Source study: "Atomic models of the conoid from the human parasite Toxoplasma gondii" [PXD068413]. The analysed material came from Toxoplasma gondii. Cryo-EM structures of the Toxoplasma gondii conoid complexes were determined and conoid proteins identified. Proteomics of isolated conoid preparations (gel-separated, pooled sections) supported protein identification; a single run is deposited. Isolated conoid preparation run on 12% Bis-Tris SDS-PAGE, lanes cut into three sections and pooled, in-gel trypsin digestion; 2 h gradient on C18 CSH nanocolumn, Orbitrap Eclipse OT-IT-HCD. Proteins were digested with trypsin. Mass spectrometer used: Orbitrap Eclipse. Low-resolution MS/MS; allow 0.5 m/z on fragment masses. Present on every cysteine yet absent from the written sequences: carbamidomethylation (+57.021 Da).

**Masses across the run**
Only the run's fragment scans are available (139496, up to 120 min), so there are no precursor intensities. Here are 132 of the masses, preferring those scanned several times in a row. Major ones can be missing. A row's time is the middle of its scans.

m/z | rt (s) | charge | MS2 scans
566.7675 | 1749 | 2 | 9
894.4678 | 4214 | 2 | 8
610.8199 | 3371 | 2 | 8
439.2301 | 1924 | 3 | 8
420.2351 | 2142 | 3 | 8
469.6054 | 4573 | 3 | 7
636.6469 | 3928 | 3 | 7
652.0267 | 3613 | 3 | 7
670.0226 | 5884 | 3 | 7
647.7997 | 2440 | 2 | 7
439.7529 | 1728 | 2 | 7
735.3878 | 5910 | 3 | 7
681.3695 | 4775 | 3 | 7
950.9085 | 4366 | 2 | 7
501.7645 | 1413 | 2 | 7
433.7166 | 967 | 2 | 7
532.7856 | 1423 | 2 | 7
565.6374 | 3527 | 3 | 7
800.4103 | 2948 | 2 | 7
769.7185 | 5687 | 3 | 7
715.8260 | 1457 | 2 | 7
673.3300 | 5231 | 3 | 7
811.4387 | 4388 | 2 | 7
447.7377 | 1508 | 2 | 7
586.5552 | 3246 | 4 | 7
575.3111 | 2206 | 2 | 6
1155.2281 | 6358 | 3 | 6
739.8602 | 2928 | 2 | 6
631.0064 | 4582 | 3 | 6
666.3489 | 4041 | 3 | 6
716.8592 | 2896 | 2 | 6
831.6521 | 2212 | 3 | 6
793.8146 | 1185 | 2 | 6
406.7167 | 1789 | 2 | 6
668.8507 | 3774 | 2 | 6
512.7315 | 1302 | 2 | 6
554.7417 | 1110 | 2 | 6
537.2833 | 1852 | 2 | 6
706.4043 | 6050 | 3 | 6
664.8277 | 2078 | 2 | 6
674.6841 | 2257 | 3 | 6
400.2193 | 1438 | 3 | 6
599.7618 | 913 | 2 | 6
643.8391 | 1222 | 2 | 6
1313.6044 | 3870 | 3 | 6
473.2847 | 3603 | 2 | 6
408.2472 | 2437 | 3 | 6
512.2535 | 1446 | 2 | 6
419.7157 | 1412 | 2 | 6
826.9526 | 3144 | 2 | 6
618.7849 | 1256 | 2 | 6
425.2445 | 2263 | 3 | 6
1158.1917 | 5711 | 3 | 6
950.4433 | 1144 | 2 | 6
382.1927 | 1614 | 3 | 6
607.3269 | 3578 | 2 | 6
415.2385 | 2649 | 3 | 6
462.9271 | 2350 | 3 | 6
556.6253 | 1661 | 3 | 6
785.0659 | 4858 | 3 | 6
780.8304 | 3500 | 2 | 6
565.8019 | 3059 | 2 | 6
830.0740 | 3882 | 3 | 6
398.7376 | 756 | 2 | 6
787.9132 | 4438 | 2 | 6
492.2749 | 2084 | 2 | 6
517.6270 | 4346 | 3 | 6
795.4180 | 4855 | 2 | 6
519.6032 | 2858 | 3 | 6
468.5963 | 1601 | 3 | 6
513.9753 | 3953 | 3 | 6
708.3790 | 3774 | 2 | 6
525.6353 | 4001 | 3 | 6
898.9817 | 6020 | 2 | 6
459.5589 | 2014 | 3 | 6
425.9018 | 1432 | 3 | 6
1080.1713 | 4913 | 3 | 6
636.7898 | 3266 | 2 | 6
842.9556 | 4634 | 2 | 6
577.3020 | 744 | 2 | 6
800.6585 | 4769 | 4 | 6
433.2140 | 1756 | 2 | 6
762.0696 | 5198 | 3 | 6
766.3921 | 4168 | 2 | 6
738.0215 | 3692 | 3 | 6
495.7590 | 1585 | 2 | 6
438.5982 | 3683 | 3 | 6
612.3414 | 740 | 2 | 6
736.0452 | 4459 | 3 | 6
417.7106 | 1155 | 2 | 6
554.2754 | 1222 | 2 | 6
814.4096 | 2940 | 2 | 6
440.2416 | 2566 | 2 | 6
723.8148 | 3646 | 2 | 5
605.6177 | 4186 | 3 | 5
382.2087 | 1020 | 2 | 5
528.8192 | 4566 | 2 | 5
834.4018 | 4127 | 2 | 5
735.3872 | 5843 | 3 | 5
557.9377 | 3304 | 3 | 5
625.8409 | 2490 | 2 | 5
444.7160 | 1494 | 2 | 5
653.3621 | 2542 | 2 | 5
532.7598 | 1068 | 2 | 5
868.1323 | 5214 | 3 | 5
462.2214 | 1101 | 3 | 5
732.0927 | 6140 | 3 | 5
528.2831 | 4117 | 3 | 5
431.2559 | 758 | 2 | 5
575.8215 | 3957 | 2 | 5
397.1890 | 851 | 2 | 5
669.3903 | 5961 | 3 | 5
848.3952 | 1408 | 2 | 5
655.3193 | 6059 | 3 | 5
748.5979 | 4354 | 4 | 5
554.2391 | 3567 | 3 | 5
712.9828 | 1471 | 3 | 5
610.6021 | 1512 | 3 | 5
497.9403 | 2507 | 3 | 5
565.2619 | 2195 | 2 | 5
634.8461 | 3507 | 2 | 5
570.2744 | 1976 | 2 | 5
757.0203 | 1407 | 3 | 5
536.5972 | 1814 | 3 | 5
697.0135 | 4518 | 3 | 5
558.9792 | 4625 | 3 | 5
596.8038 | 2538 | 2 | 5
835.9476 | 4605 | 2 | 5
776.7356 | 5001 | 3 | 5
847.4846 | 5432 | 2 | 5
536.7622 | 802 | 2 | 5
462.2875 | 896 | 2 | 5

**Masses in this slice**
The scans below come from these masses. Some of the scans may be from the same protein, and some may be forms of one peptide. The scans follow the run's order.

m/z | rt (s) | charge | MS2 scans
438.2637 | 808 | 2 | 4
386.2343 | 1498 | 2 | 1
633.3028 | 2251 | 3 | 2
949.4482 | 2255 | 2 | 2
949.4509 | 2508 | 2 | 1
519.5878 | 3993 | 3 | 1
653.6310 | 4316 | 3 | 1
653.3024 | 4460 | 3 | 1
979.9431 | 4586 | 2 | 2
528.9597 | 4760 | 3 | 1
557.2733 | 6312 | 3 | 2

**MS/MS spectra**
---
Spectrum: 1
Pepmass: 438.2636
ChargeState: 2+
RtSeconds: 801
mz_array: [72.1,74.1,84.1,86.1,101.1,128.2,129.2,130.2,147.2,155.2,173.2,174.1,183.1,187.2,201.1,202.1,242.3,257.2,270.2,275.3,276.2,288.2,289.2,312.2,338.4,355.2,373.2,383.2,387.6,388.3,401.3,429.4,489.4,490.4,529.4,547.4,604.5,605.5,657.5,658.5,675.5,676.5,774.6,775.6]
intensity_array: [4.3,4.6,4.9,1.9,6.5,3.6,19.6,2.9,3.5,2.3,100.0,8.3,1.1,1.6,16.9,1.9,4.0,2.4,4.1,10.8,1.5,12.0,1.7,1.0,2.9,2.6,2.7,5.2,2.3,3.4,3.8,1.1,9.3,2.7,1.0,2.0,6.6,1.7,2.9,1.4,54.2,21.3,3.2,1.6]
Fragment annotation: 147.2 y1 +K | 275.3 y2 +K | 388.3 y3 +L | 489.4 y4 +T | 604.5 y5 +D | 675.5 y6 +A | 338.4 y6(2+) | 774.6 y7 +V | 201.1 b2 +TV | 129.2 y1-H2O | 257.2 y2-H2O | 657.5 y6-H2O | 74.1 a1 | 173.2 a2 | 72.1 imm(V) | 86.1 imm(L/I) | 490.4 y4 iso1 | 605.5 y5 iso1 | 676.5 y6 iso1 | 775.6 y7 iso1
Best hit: TVADTLKK
Certainty: secure, 99%

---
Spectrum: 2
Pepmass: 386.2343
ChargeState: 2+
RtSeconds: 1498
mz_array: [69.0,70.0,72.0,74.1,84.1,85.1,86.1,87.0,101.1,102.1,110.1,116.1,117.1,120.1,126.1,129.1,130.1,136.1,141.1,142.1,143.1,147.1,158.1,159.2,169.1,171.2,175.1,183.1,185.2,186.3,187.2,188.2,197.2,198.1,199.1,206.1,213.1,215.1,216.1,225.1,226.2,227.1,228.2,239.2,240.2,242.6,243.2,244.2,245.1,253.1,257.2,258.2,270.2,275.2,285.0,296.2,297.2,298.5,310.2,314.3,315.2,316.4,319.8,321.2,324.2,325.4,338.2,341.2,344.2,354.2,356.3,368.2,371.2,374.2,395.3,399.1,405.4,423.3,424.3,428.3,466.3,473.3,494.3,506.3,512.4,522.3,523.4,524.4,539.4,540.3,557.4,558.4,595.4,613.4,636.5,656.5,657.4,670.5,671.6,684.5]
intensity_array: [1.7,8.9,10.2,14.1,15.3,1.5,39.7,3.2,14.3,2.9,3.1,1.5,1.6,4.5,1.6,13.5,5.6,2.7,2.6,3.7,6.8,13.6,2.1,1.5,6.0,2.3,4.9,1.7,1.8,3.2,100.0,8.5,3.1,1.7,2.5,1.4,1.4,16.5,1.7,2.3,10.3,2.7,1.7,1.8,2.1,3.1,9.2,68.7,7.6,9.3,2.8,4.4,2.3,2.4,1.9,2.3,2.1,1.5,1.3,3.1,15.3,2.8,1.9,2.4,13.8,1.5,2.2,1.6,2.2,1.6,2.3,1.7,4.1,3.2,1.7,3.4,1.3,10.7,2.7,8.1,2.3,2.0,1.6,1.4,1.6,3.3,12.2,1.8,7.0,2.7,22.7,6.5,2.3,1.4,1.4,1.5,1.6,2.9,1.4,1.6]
Fragment annotation: 147.1 y1 +K | 244.2 y2 +P | 315.2 y3 +A | 428.3 y4 +L | 557.4 y5 +E | 670.5 y6 +L | 215.1 b2 +TL | 344.2 b3 +E | 129.1 y1-H2O | 226.2 y2-H2O | 539.4 y5-H2O | 197.2 b2-H2O | 74.1 a1 | 187.2 a2 | 70.0 imm(P) | 86.1 imm(L/I) | 558.4 y5 iso1 | 671.6 y6 iso1
Best hit: TLELAPK
Certainty: secure, 99%

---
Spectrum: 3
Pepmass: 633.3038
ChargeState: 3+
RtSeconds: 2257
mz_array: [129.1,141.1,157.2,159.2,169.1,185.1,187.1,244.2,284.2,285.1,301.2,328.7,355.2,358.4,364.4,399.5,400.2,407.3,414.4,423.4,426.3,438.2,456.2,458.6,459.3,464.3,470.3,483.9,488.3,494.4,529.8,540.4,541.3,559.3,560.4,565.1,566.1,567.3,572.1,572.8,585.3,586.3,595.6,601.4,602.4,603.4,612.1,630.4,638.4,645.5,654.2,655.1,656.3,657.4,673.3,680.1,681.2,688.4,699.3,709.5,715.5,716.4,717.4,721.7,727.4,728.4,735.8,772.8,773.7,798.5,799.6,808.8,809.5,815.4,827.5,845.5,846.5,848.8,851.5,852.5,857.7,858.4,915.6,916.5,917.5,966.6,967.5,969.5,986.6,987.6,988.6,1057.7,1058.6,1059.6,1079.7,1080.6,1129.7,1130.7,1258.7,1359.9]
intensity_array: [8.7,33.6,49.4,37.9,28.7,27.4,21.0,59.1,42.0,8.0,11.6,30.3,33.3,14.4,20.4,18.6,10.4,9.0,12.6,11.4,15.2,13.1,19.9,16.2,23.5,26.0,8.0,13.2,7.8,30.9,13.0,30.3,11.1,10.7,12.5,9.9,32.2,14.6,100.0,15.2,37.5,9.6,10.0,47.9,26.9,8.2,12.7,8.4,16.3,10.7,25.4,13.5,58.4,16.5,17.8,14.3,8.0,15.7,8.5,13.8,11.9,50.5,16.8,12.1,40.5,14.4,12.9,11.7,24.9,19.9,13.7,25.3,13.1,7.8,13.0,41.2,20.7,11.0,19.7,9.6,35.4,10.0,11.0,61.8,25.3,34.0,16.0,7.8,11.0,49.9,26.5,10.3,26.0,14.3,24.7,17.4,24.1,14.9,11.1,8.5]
Fragment annotation: 244.2 y2 +PK | 407.3 y3 +Y | 464.3 y4 +G | 601.4 y5 +H | 301.2 y5(2+) | 716.4 y6 +N(deam) | 845.5 y7 +E | 423.4 y7(2+) | 916.5 y8 +A | 987.6 y9 +A | 494.4 y9(2+) | 1058.6 y10 +A | 529.8 y10(2+) | 1129.7 y11 +A | 1258.7 y12 +E | 1359.9 y13 +T | 773.7 y15(2+) +DA | 857.7 y17(2+) +PA | 572.1 y17(3+) | 185.1 b2 +LA | 456.2 b10(2+) | 129.1 y1-H2O | 699.3 y6-NH3 | 969.5 y9-H2O | 157.2 a2 | 717.4 y6 iso1 | 846.5 y7 iso1 | 917.5 y8 iso1 | 988.6 y9 iso1 | 1059.6 y10 iso1 | 1130.7 y11 iso1
Best hit: LAPADATEAAAAEN(deam)HGYPK
Certainty: secure, 98%

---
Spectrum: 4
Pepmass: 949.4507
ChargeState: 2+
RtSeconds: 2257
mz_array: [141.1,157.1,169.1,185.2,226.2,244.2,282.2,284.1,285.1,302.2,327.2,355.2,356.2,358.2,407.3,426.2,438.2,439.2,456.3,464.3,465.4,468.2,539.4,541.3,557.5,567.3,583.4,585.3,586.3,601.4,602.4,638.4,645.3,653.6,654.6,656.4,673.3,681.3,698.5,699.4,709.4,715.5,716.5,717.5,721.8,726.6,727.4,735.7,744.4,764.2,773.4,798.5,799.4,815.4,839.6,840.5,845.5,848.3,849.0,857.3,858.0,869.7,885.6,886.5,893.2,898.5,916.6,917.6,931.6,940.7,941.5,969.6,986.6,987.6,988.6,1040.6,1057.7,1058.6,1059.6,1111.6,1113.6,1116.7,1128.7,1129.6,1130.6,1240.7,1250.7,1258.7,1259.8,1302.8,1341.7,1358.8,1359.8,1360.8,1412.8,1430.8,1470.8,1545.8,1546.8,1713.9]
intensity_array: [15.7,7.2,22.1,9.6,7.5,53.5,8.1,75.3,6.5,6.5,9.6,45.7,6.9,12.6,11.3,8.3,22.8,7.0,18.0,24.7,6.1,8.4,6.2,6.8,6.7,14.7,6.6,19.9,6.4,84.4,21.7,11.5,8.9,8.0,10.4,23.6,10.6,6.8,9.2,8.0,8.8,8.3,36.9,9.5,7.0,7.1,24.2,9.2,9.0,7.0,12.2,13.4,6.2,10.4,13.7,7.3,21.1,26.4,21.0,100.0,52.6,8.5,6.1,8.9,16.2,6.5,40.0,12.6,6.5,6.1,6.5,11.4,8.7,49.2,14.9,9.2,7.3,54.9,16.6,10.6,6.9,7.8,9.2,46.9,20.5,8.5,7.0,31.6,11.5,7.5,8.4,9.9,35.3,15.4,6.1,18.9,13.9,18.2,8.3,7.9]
The same neutral mass as scan 3, in a different charge state and at about the same time. Recurring here: that scan's y8, y9, y10, y11, y12, y13, y15(2+) and y17(2+).
Fragment annotation: 244.2 y2 +PK | 407.3 y3 +Y | 464.3 y4 +G | 601.4 y5 +H | 716.5 y6 +N(deam) | 845.5 y7 +E | 916.6 y8 +A | 987.6 y9 +A | 1058.6 y10 +A | 1129.6 y11 +A | 1258.7 y12 +E | 1359.8 y13 +T | 1430.8 y14 +A | 1545.8 y15 +D | 773.4 y15(2+) | 1713.9 y17 +PA | 857.3 y17(2+) | 893.2 y18(2+) +A | 185.2 b2 +LA | 282.2 b3 +P | 468.2 b5 +AD | 539.4 b6 +A | 840.5 b9 +TEA | 226.2 y2-H2O | 583.4 y5-H2O | 698.5 y6-H2O | 898.5 y8-H2O | 969.6 y9-H2O | 1040.6 y10-H2O | 1111.6 y11-H2O | 1240.7 y12-H2O | 1341.7 y13-H2O | 1412.8 y14-H2O | 157.1 a2 | 940.7 parent-H2O(2+) | 465.4 y4 iso1 | 602.4 y5 iso1 | 717.5 y6 iso1 | 917.6 y8 iso1 | 988.6 y9 iso1 | 1059.6 y10 iso1 | 1130.6 y11 iso1 | 1259.8 y12 iso1 | 1360.8 y13 iso1 | 1546.8 y15 iso1
Best hit: LAPADATEAAAAEN(deam)HGYPK
Certainty: probable, 95%

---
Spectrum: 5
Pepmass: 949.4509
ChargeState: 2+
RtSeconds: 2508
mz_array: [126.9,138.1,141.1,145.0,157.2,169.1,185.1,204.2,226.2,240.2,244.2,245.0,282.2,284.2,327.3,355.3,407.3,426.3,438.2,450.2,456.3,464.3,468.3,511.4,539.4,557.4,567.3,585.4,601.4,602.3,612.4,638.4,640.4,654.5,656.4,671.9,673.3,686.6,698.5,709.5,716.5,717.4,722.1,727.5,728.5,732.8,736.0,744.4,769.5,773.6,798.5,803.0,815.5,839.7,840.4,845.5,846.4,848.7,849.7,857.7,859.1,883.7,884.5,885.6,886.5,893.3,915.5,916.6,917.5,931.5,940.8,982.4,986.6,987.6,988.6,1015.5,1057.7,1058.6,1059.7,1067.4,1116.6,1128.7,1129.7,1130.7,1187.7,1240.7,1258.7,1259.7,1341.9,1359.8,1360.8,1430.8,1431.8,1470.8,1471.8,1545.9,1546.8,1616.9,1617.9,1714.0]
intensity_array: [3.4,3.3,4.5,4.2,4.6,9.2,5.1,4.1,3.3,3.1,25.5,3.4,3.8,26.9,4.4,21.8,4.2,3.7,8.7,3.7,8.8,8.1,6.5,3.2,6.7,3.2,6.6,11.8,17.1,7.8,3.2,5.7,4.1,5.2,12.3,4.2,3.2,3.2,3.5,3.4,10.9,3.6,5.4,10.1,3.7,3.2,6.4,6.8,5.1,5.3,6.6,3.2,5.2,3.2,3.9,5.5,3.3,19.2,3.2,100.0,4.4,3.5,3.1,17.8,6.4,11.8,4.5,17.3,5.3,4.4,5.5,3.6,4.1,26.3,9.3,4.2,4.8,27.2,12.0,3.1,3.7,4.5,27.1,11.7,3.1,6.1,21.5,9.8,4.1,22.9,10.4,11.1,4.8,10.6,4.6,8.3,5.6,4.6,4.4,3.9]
Same precursor as scan 4, but 4 min later. Recurring here: that scan's y12, y13, y14, y15, y15(2+), y17, y17(2+) and y18(2+).
Fragment annotation: 244.2 y2 +PK | 407.3 y3 +Y | 464.3 y4 +G | 601.4 y5 +H | 716.5 y6 +N(deam) | 845.5 y7 +E | 916.6 y8 +A | 987.6 y9 +A | 1058.6 y10 +A | 1129.7 y11 +A | 1258.7 y12 +E | 1359.8 y13 +T | 1430.8 y14 +A | 1545.9 y15 +D | 773.6 y15(2+) | 1616.9 y16 +A | 1714.0 y17 +P | 857.7 y17(2+) | 893.3 y18(2+) +A | 282.2 b3 +LAP | 468.3 b5 +AD | 539.4 b6 +A | 640.4 b7 +T | 769.5 b8 +E | 840.4 b9 +A | 226.2 y2-H2O | 698.5 y6-H2O | 1240.7 y12-H2O | 848.7 y17-H2O(2+) | 157.2 a2 | 511.4 a6 | 612.4 a7 | 602.3 y5 iso1 | 717.4 y6 iso1 | 846.4 y7 iso1 | 917.5 y8 iso1 | 988.6 y9 iso1 | 1059.7 y10 iso1 | 1130.7 y11 iso1 | 1259.7 y12 iso1 | 1360.8 y13 iso1 | 1431.8 y14 iso1 | 1546.8 y15 iso1 | 1617.9 y16 iso1
Best hit: LAPADATEAAAAEN(deam)HGYPK
Certainty: probable, 95%

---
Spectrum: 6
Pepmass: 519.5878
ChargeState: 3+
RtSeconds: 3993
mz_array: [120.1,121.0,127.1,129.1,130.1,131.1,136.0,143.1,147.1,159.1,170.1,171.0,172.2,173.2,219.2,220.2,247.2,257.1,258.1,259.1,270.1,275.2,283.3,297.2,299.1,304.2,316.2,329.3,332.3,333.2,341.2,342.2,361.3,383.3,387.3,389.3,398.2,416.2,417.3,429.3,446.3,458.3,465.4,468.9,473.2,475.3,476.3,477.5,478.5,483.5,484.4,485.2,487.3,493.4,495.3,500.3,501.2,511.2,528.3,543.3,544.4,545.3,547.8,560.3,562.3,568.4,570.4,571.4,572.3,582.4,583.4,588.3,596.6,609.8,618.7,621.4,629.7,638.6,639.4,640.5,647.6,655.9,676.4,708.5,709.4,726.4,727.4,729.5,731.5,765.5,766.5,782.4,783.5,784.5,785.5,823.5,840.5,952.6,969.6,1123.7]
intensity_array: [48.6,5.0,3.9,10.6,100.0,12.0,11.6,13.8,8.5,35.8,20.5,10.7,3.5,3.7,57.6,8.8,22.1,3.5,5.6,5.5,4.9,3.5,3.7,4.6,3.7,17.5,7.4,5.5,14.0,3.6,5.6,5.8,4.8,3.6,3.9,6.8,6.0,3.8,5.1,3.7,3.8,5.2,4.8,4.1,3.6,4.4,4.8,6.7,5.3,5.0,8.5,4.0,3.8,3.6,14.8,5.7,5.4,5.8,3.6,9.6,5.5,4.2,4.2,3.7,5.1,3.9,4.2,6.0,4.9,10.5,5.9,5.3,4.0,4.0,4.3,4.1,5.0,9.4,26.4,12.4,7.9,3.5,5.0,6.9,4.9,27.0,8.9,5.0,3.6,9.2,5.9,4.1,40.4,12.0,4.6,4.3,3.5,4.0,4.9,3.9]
Fragment annotation: 147.1 y1 +K | 275.2 y2 +Q | 332.3 y3 +G | 495.3 y4 +Y | 582.4 y5 +S | 639.4 y6 +G | 726.4 y7 +S | 783.5 y8 +G | 969.6 y9 +W | 655.9 y13(2+) | 247.2 b2 +FV | 304.2 b3 +G | 417.3 b4 +L | 588.3 b6 +GN | 130.1 y1-NH3 | 621.4 y6-H2O | 570.4 b6-H2O | 219.2 a2 | 129.1 y1-H2O or y2-H2O(2+) | 120.1 imm(F) | 136.0 imm(Y) | 159.1 imm(W) | 640.5 y6 iso1 | 727.4 y7 iso1 | 784.5 y8 iso1
Best hit: FVGLGNWGSGSYGQK
Certainty: secure, 99%

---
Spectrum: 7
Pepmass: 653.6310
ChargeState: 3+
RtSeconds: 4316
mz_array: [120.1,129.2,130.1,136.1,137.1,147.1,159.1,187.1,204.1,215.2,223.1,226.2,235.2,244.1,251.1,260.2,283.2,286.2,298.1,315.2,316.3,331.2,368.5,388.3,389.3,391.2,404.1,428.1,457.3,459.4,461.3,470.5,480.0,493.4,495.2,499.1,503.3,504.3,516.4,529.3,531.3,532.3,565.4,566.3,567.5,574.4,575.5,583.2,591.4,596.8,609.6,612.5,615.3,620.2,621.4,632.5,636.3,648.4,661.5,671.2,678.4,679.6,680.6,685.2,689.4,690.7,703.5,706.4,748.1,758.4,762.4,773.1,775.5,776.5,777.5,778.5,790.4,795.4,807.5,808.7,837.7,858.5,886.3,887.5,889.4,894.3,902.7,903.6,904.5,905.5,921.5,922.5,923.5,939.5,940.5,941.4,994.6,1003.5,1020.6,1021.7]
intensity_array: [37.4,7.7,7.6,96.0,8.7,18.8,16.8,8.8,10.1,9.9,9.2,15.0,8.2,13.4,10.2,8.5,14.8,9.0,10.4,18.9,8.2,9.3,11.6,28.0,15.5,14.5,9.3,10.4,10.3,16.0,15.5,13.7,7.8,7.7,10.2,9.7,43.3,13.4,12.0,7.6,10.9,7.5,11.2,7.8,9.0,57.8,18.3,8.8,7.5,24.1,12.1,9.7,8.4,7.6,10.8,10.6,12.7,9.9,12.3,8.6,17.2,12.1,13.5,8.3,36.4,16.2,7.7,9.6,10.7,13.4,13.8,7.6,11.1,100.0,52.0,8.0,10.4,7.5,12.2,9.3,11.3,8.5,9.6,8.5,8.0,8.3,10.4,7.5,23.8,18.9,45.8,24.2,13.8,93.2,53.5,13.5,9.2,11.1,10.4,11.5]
Fragment annotation: 147.1 y1 +K | 260.2 y2 +L | 331.2 y3 +A | 388.3 y4 +G | 503.3 y5 +N(deam) | 574.4 y6 +A | 689.4 y7 +D | 776.5 y8 +S | 939.5 y9 +Y | 470.5 y9(2+) | 315.2 b2 +WQ | 531.3 b4 +SE | 678.4 b5 +F | 807.5 b6 +E | 921.5 b7 +N | 129.2 y1-H2O | 298.1 b2-NH3 | 1020.6 b8 or y10-H2O | 120.1 imm(F) | 136.1 imm(Y) | 159.1 imm(W) | 504.3 y5 iso1 | 575.5 y6 iso1 | 777.5 y8 iso1 | 922.5 b7 iso1 | 940.5 y9 iso1
Best hit: WQSEFENVYSDAN(deam)GALK
Certainty: probable, 95%

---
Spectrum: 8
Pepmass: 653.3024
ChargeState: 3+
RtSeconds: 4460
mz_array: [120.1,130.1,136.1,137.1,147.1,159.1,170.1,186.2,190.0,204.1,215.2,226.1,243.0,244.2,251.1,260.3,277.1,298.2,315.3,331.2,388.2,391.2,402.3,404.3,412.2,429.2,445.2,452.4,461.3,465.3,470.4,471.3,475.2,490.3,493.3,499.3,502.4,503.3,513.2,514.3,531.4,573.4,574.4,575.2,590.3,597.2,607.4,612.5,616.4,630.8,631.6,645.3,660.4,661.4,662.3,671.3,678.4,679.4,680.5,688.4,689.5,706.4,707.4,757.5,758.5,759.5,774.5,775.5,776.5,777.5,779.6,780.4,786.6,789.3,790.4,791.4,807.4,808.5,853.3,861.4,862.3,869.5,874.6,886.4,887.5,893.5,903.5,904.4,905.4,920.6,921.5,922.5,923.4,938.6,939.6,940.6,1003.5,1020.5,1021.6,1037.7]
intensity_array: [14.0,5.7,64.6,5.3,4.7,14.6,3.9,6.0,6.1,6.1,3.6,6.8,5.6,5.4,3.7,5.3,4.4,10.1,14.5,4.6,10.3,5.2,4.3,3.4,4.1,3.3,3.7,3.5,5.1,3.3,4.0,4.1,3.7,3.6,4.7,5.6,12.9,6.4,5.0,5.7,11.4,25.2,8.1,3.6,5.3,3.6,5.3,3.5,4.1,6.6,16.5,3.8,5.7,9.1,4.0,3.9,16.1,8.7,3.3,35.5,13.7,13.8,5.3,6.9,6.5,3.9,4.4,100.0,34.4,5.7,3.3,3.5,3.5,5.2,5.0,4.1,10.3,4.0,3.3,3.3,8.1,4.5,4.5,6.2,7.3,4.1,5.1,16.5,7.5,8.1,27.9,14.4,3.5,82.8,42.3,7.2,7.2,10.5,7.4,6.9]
Against scan 7, this peptide measures about 0.99 Da lighter. Shared peaks include that scan's b2, b4, b5, b6, b7, y1 and y2.
Fragment annotation: 147.1 y1 +K | 260.3 y2 +L | 502.4 y5 +NGA | 573.4 y6 +A | 688.4 y7 +D | 775.5 y8 +S | 938.6 y9 +Y | 1037.7 y10 +V | 315.3 b2 +WQ | 402.3 b3 +S | 531.4 b4 +E | 678.4 b5 +F | 807.4 b6 +E | 921.5 b7 +N | 1020.5 b8 +V | 298.2 b2-NH3 | 514.3 b4-NH3 | 660.4 b5-H2O | 661.4 b5-NH3 | 903.5 b7-H2O | 904.4 b7-NH3 | 388.2 y8(2+) or y4 | 120.1 imm(F) | 136.1 imm(Y) | 574.4 y6 iso1 | 662.3 b5-NH3 iso1 | 679.4 b5 iso1 | 689.5 y7 iso1 | 776.5 y8 iso1 | 808.5 b6 iso1 | 905.4 b7-NH3 iso1 | 922.5 b7 iso1 | 939.6 y9 iso1 | 1021.6 b8 iso1
Best hit: WQSEFENVYSDANGALK
Certainty: secure, 99%

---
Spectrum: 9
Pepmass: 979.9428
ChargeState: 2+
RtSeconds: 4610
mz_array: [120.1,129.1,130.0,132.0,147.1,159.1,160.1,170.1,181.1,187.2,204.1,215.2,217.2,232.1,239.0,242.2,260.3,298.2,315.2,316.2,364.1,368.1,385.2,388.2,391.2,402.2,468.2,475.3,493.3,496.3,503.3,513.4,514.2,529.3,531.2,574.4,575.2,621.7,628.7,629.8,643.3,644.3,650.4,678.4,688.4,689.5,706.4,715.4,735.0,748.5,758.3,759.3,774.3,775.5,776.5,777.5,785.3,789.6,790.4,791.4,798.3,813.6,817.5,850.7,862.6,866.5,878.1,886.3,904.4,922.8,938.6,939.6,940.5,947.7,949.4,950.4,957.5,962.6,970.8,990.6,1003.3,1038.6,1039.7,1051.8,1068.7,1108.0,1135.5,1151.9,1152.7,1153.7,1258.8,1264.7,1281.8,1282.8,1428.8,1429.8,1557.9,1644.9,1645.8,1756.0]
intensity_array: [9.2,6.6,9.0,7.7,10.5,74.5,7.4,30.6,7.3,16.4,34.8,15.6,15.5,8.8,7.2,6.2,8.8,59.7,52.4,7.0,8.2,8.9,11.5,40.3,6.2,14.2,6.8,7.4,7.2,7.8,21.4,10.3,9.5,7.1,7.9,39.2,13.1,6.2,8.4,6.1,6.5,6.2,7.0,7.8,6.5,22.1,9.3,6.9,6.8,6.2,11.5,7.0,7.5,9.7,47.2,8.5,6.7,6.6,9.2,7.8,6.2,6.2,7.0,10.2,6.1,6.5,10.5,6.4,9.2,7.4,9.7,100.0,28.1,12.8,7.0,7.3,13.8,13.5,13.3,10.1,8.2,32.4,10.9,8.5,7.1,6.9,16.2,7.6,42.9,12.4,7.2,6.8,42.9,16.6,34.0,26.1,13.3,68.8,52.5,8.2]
Same neutral mass as scan 7, in a different charge state, but 5 min later. Shared peaks include that scan's b5, y2, y4, y5, y6, y7, y8 and y9.
Fragment annotation: 260.3 y2 +LK | 388.2 y4 +GA | 503.3 y5 +N(deam) | 574.4 y6 +A | 689.5 y7 +D | 776.5 y8 +S | 939.6 y9 +Y | 1038.6 y10 +V | 1152.7 y11 +N | 1281.8 y12 +E | 1428.8 y13 +F | 1557.9 y14 +E | 1644.9 y15 +S | 315.2 b2 +WQ | 402.2 b3 +S | 531.2 b4 +E | 678.4 b5 +F | 129.1 y1-H2O | 1135.5 y11-NH3 | 1264.7 y12-NH3 | 878.1 y16-H2O(2+) | 298.2 b2-NH3 | 385.2 b3-NH3 | 513.4 b4-H2O | 790.4 b6-NH3 | 904.4 b7-NH3 | 650.4 a5 | 120.1 imm(F) | 575.2 y6 iso1 | 777.5 y8 iso1 | 940.5 y9 iso1 | 1039.7 y10 iso1 | 1153.7 y11 iso1 | 1282.8 y12 iso1 | 1429.8 y13 iso1 | 1645.8 y15 iso1
Best hit: WQSEFENVYSDAN(deam)GALK
Certainty: secure, 99%

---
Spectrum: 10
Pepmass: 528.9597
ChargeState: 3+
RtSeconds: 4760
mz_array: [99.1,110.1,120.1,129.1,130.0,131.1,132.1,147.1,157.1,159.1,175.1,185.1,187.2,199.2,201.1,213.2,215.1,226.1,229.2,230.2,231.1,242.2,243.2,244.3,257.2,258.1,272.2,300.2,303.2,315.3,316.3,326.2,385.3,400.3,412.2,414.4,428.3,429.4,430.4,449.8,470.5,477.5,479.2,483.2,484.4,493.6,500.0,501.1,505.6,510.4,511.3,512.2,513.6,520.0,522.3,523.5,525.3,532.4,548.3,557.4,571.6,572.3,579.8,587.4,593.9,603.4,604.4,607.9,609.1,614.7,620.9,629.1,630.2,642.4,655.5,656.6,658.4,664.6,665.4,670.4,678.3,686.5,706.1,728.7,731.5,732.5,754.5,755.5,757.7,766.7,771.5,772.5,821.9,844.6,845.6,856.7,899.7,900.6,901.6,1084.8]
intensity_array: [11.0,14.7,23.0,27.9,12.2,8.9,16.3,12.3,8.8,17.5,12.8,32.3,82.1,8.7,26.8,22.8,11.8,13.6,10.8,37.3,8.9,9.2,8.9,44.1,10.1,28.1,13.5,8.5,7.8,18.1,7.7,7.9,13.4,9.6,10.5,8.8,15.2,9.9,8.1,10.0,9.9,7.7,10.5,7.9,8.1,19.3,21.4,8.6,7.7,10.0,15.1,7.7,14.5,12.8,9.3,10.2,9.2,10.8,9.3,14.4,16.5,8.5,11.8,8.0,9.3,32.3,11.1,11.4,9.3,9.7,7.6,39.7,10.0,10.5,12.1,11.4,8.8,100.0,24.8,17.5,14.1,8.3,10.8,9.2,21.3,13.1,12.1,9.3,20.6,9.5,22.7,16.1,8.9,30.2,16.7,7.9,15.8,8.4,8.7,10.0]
Against scan 2, the neutral mass is about 813.40 Da heavier. Shared peaks include that scan's y1, y2, y3, y4 and y6.
Fragment annotation: 147.1 y1 +K | 244.3 y2 +P | 315.3 y3 +A | 428.3 y4 +L | 670.4 y6 +LE | 771.5 y7 +T | 899.7 y8 +K | 571.6 y10(2+) +LE | 629.1 y11(2+) +D | 664.6 y12(2+) +A | 757.7 y13(2+) +W | 258.1 b2 +AW | 230.2 a2 | 658.4 a6 | 557.4 y5 or b5 | 159.1 imm(W) | 900.6 y8 iso1
Best hit: AWADLEKTLELAPK
Certainty: secure, 99%

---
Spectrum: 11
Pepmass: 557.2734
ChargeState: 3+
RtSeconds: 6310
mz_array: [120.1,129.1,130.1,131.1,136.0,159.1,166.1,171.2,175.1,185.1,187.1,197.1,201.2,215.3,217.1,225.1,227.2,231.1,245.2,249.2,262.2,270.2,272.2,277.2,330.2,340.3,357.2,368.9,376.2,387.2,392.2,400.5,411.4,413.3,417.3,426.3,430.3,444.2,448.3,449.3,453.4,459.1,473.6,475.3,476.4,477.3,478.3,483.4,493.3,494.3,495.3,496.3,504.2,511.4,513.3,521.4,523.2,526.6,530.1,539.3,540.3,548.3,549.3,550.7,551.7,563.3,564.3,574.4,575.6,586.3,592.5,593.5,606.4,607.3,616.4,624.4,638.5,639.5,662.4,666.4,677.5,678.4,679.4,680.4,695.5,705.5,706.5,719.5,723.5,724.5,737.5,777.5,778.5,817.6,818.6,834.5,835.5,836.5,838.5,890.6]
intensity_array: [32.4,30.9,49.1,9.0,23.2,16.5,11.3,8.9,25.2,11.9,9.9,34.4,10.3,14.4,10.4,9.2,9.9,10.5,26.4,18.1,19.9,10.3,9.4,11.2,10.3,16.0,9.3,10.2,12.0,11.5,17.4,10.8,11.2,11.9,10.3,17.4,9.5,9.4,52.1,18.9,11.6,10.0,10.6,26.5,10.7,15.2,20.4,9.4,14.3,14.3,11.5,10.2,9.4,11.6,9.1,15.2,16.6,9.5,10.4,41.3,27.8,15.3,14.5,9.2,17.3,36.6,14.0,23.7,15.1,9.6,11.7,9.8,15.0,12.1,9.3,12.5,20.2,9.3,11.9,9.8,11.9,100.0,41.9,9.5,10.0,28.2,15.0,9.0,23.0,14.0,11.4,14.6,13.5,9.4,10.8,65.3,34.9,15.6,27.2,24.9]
Fragment annotation: 175.1 y1 +R | 262.2 y2 +S | 448.3 y3 +W | 563.3 y4 +D | 678.4 y5 +D | 777.5 y6 +V | 834.5 y7 +G | 574.4 y10(2+) +TVL | 376.2 b3 +MPF | 624.4 b5 +FT | 723.5 b6 +V | 245.2 y2-NH3 | 430.3 y3-H2O | 606.4 b5-H2O | 201.2 a2 | 120.1 imm(F) | 159.1 imm(W) | 449.3 y3 iso1 | 564.3 y4 iso1 | 679.4 y5 iso1 | 724.5 b6 iso1 | 835.5 y7 iso1
Best hit: MPFFTVLGVDDWSR
Certainty: secure, 99%

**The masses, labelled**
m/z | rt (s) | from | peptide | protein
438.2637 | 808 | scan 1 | TVADTLKK | GAP50
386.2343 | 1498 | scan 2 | TLELAPK | GAP50
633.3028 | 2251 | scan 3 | LAPADATEAAAAEN(deam)HGYPK | GAP50
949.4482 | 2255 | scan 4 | LAPADATEAAAAEN(deam)HGYPK | GAP50
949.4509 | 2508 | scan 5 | LAPADATEAAAAEN(deam)HGYPK | GAP50
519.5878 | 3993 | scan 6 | FVGLGNWGSGSYGQK | GAP50
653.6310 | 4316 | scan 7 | WQSEFENVYSDAN(deam)GALK | GAP50
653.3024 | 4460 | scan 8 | WQSEFENVYSDANGALK | GAP50
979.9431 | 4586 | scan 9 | WQSEFENVYSDAN(deam)GALK | GAP50
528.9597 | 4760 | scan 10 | AWADLEKTLELAPK | GAP50
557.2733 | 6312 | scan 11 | MPFFTVLGVDDWSR | GAP50

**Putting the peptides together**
- Scans 1, 2, 3, 4, 5, 6, 7, 8, 9, 10 and 11: 7 peptides of acid phosphatase (GAP50, A0A125YT84). These scans cover residues 54-76, 105-135, 160-178 and 233-246 of its 431 residues.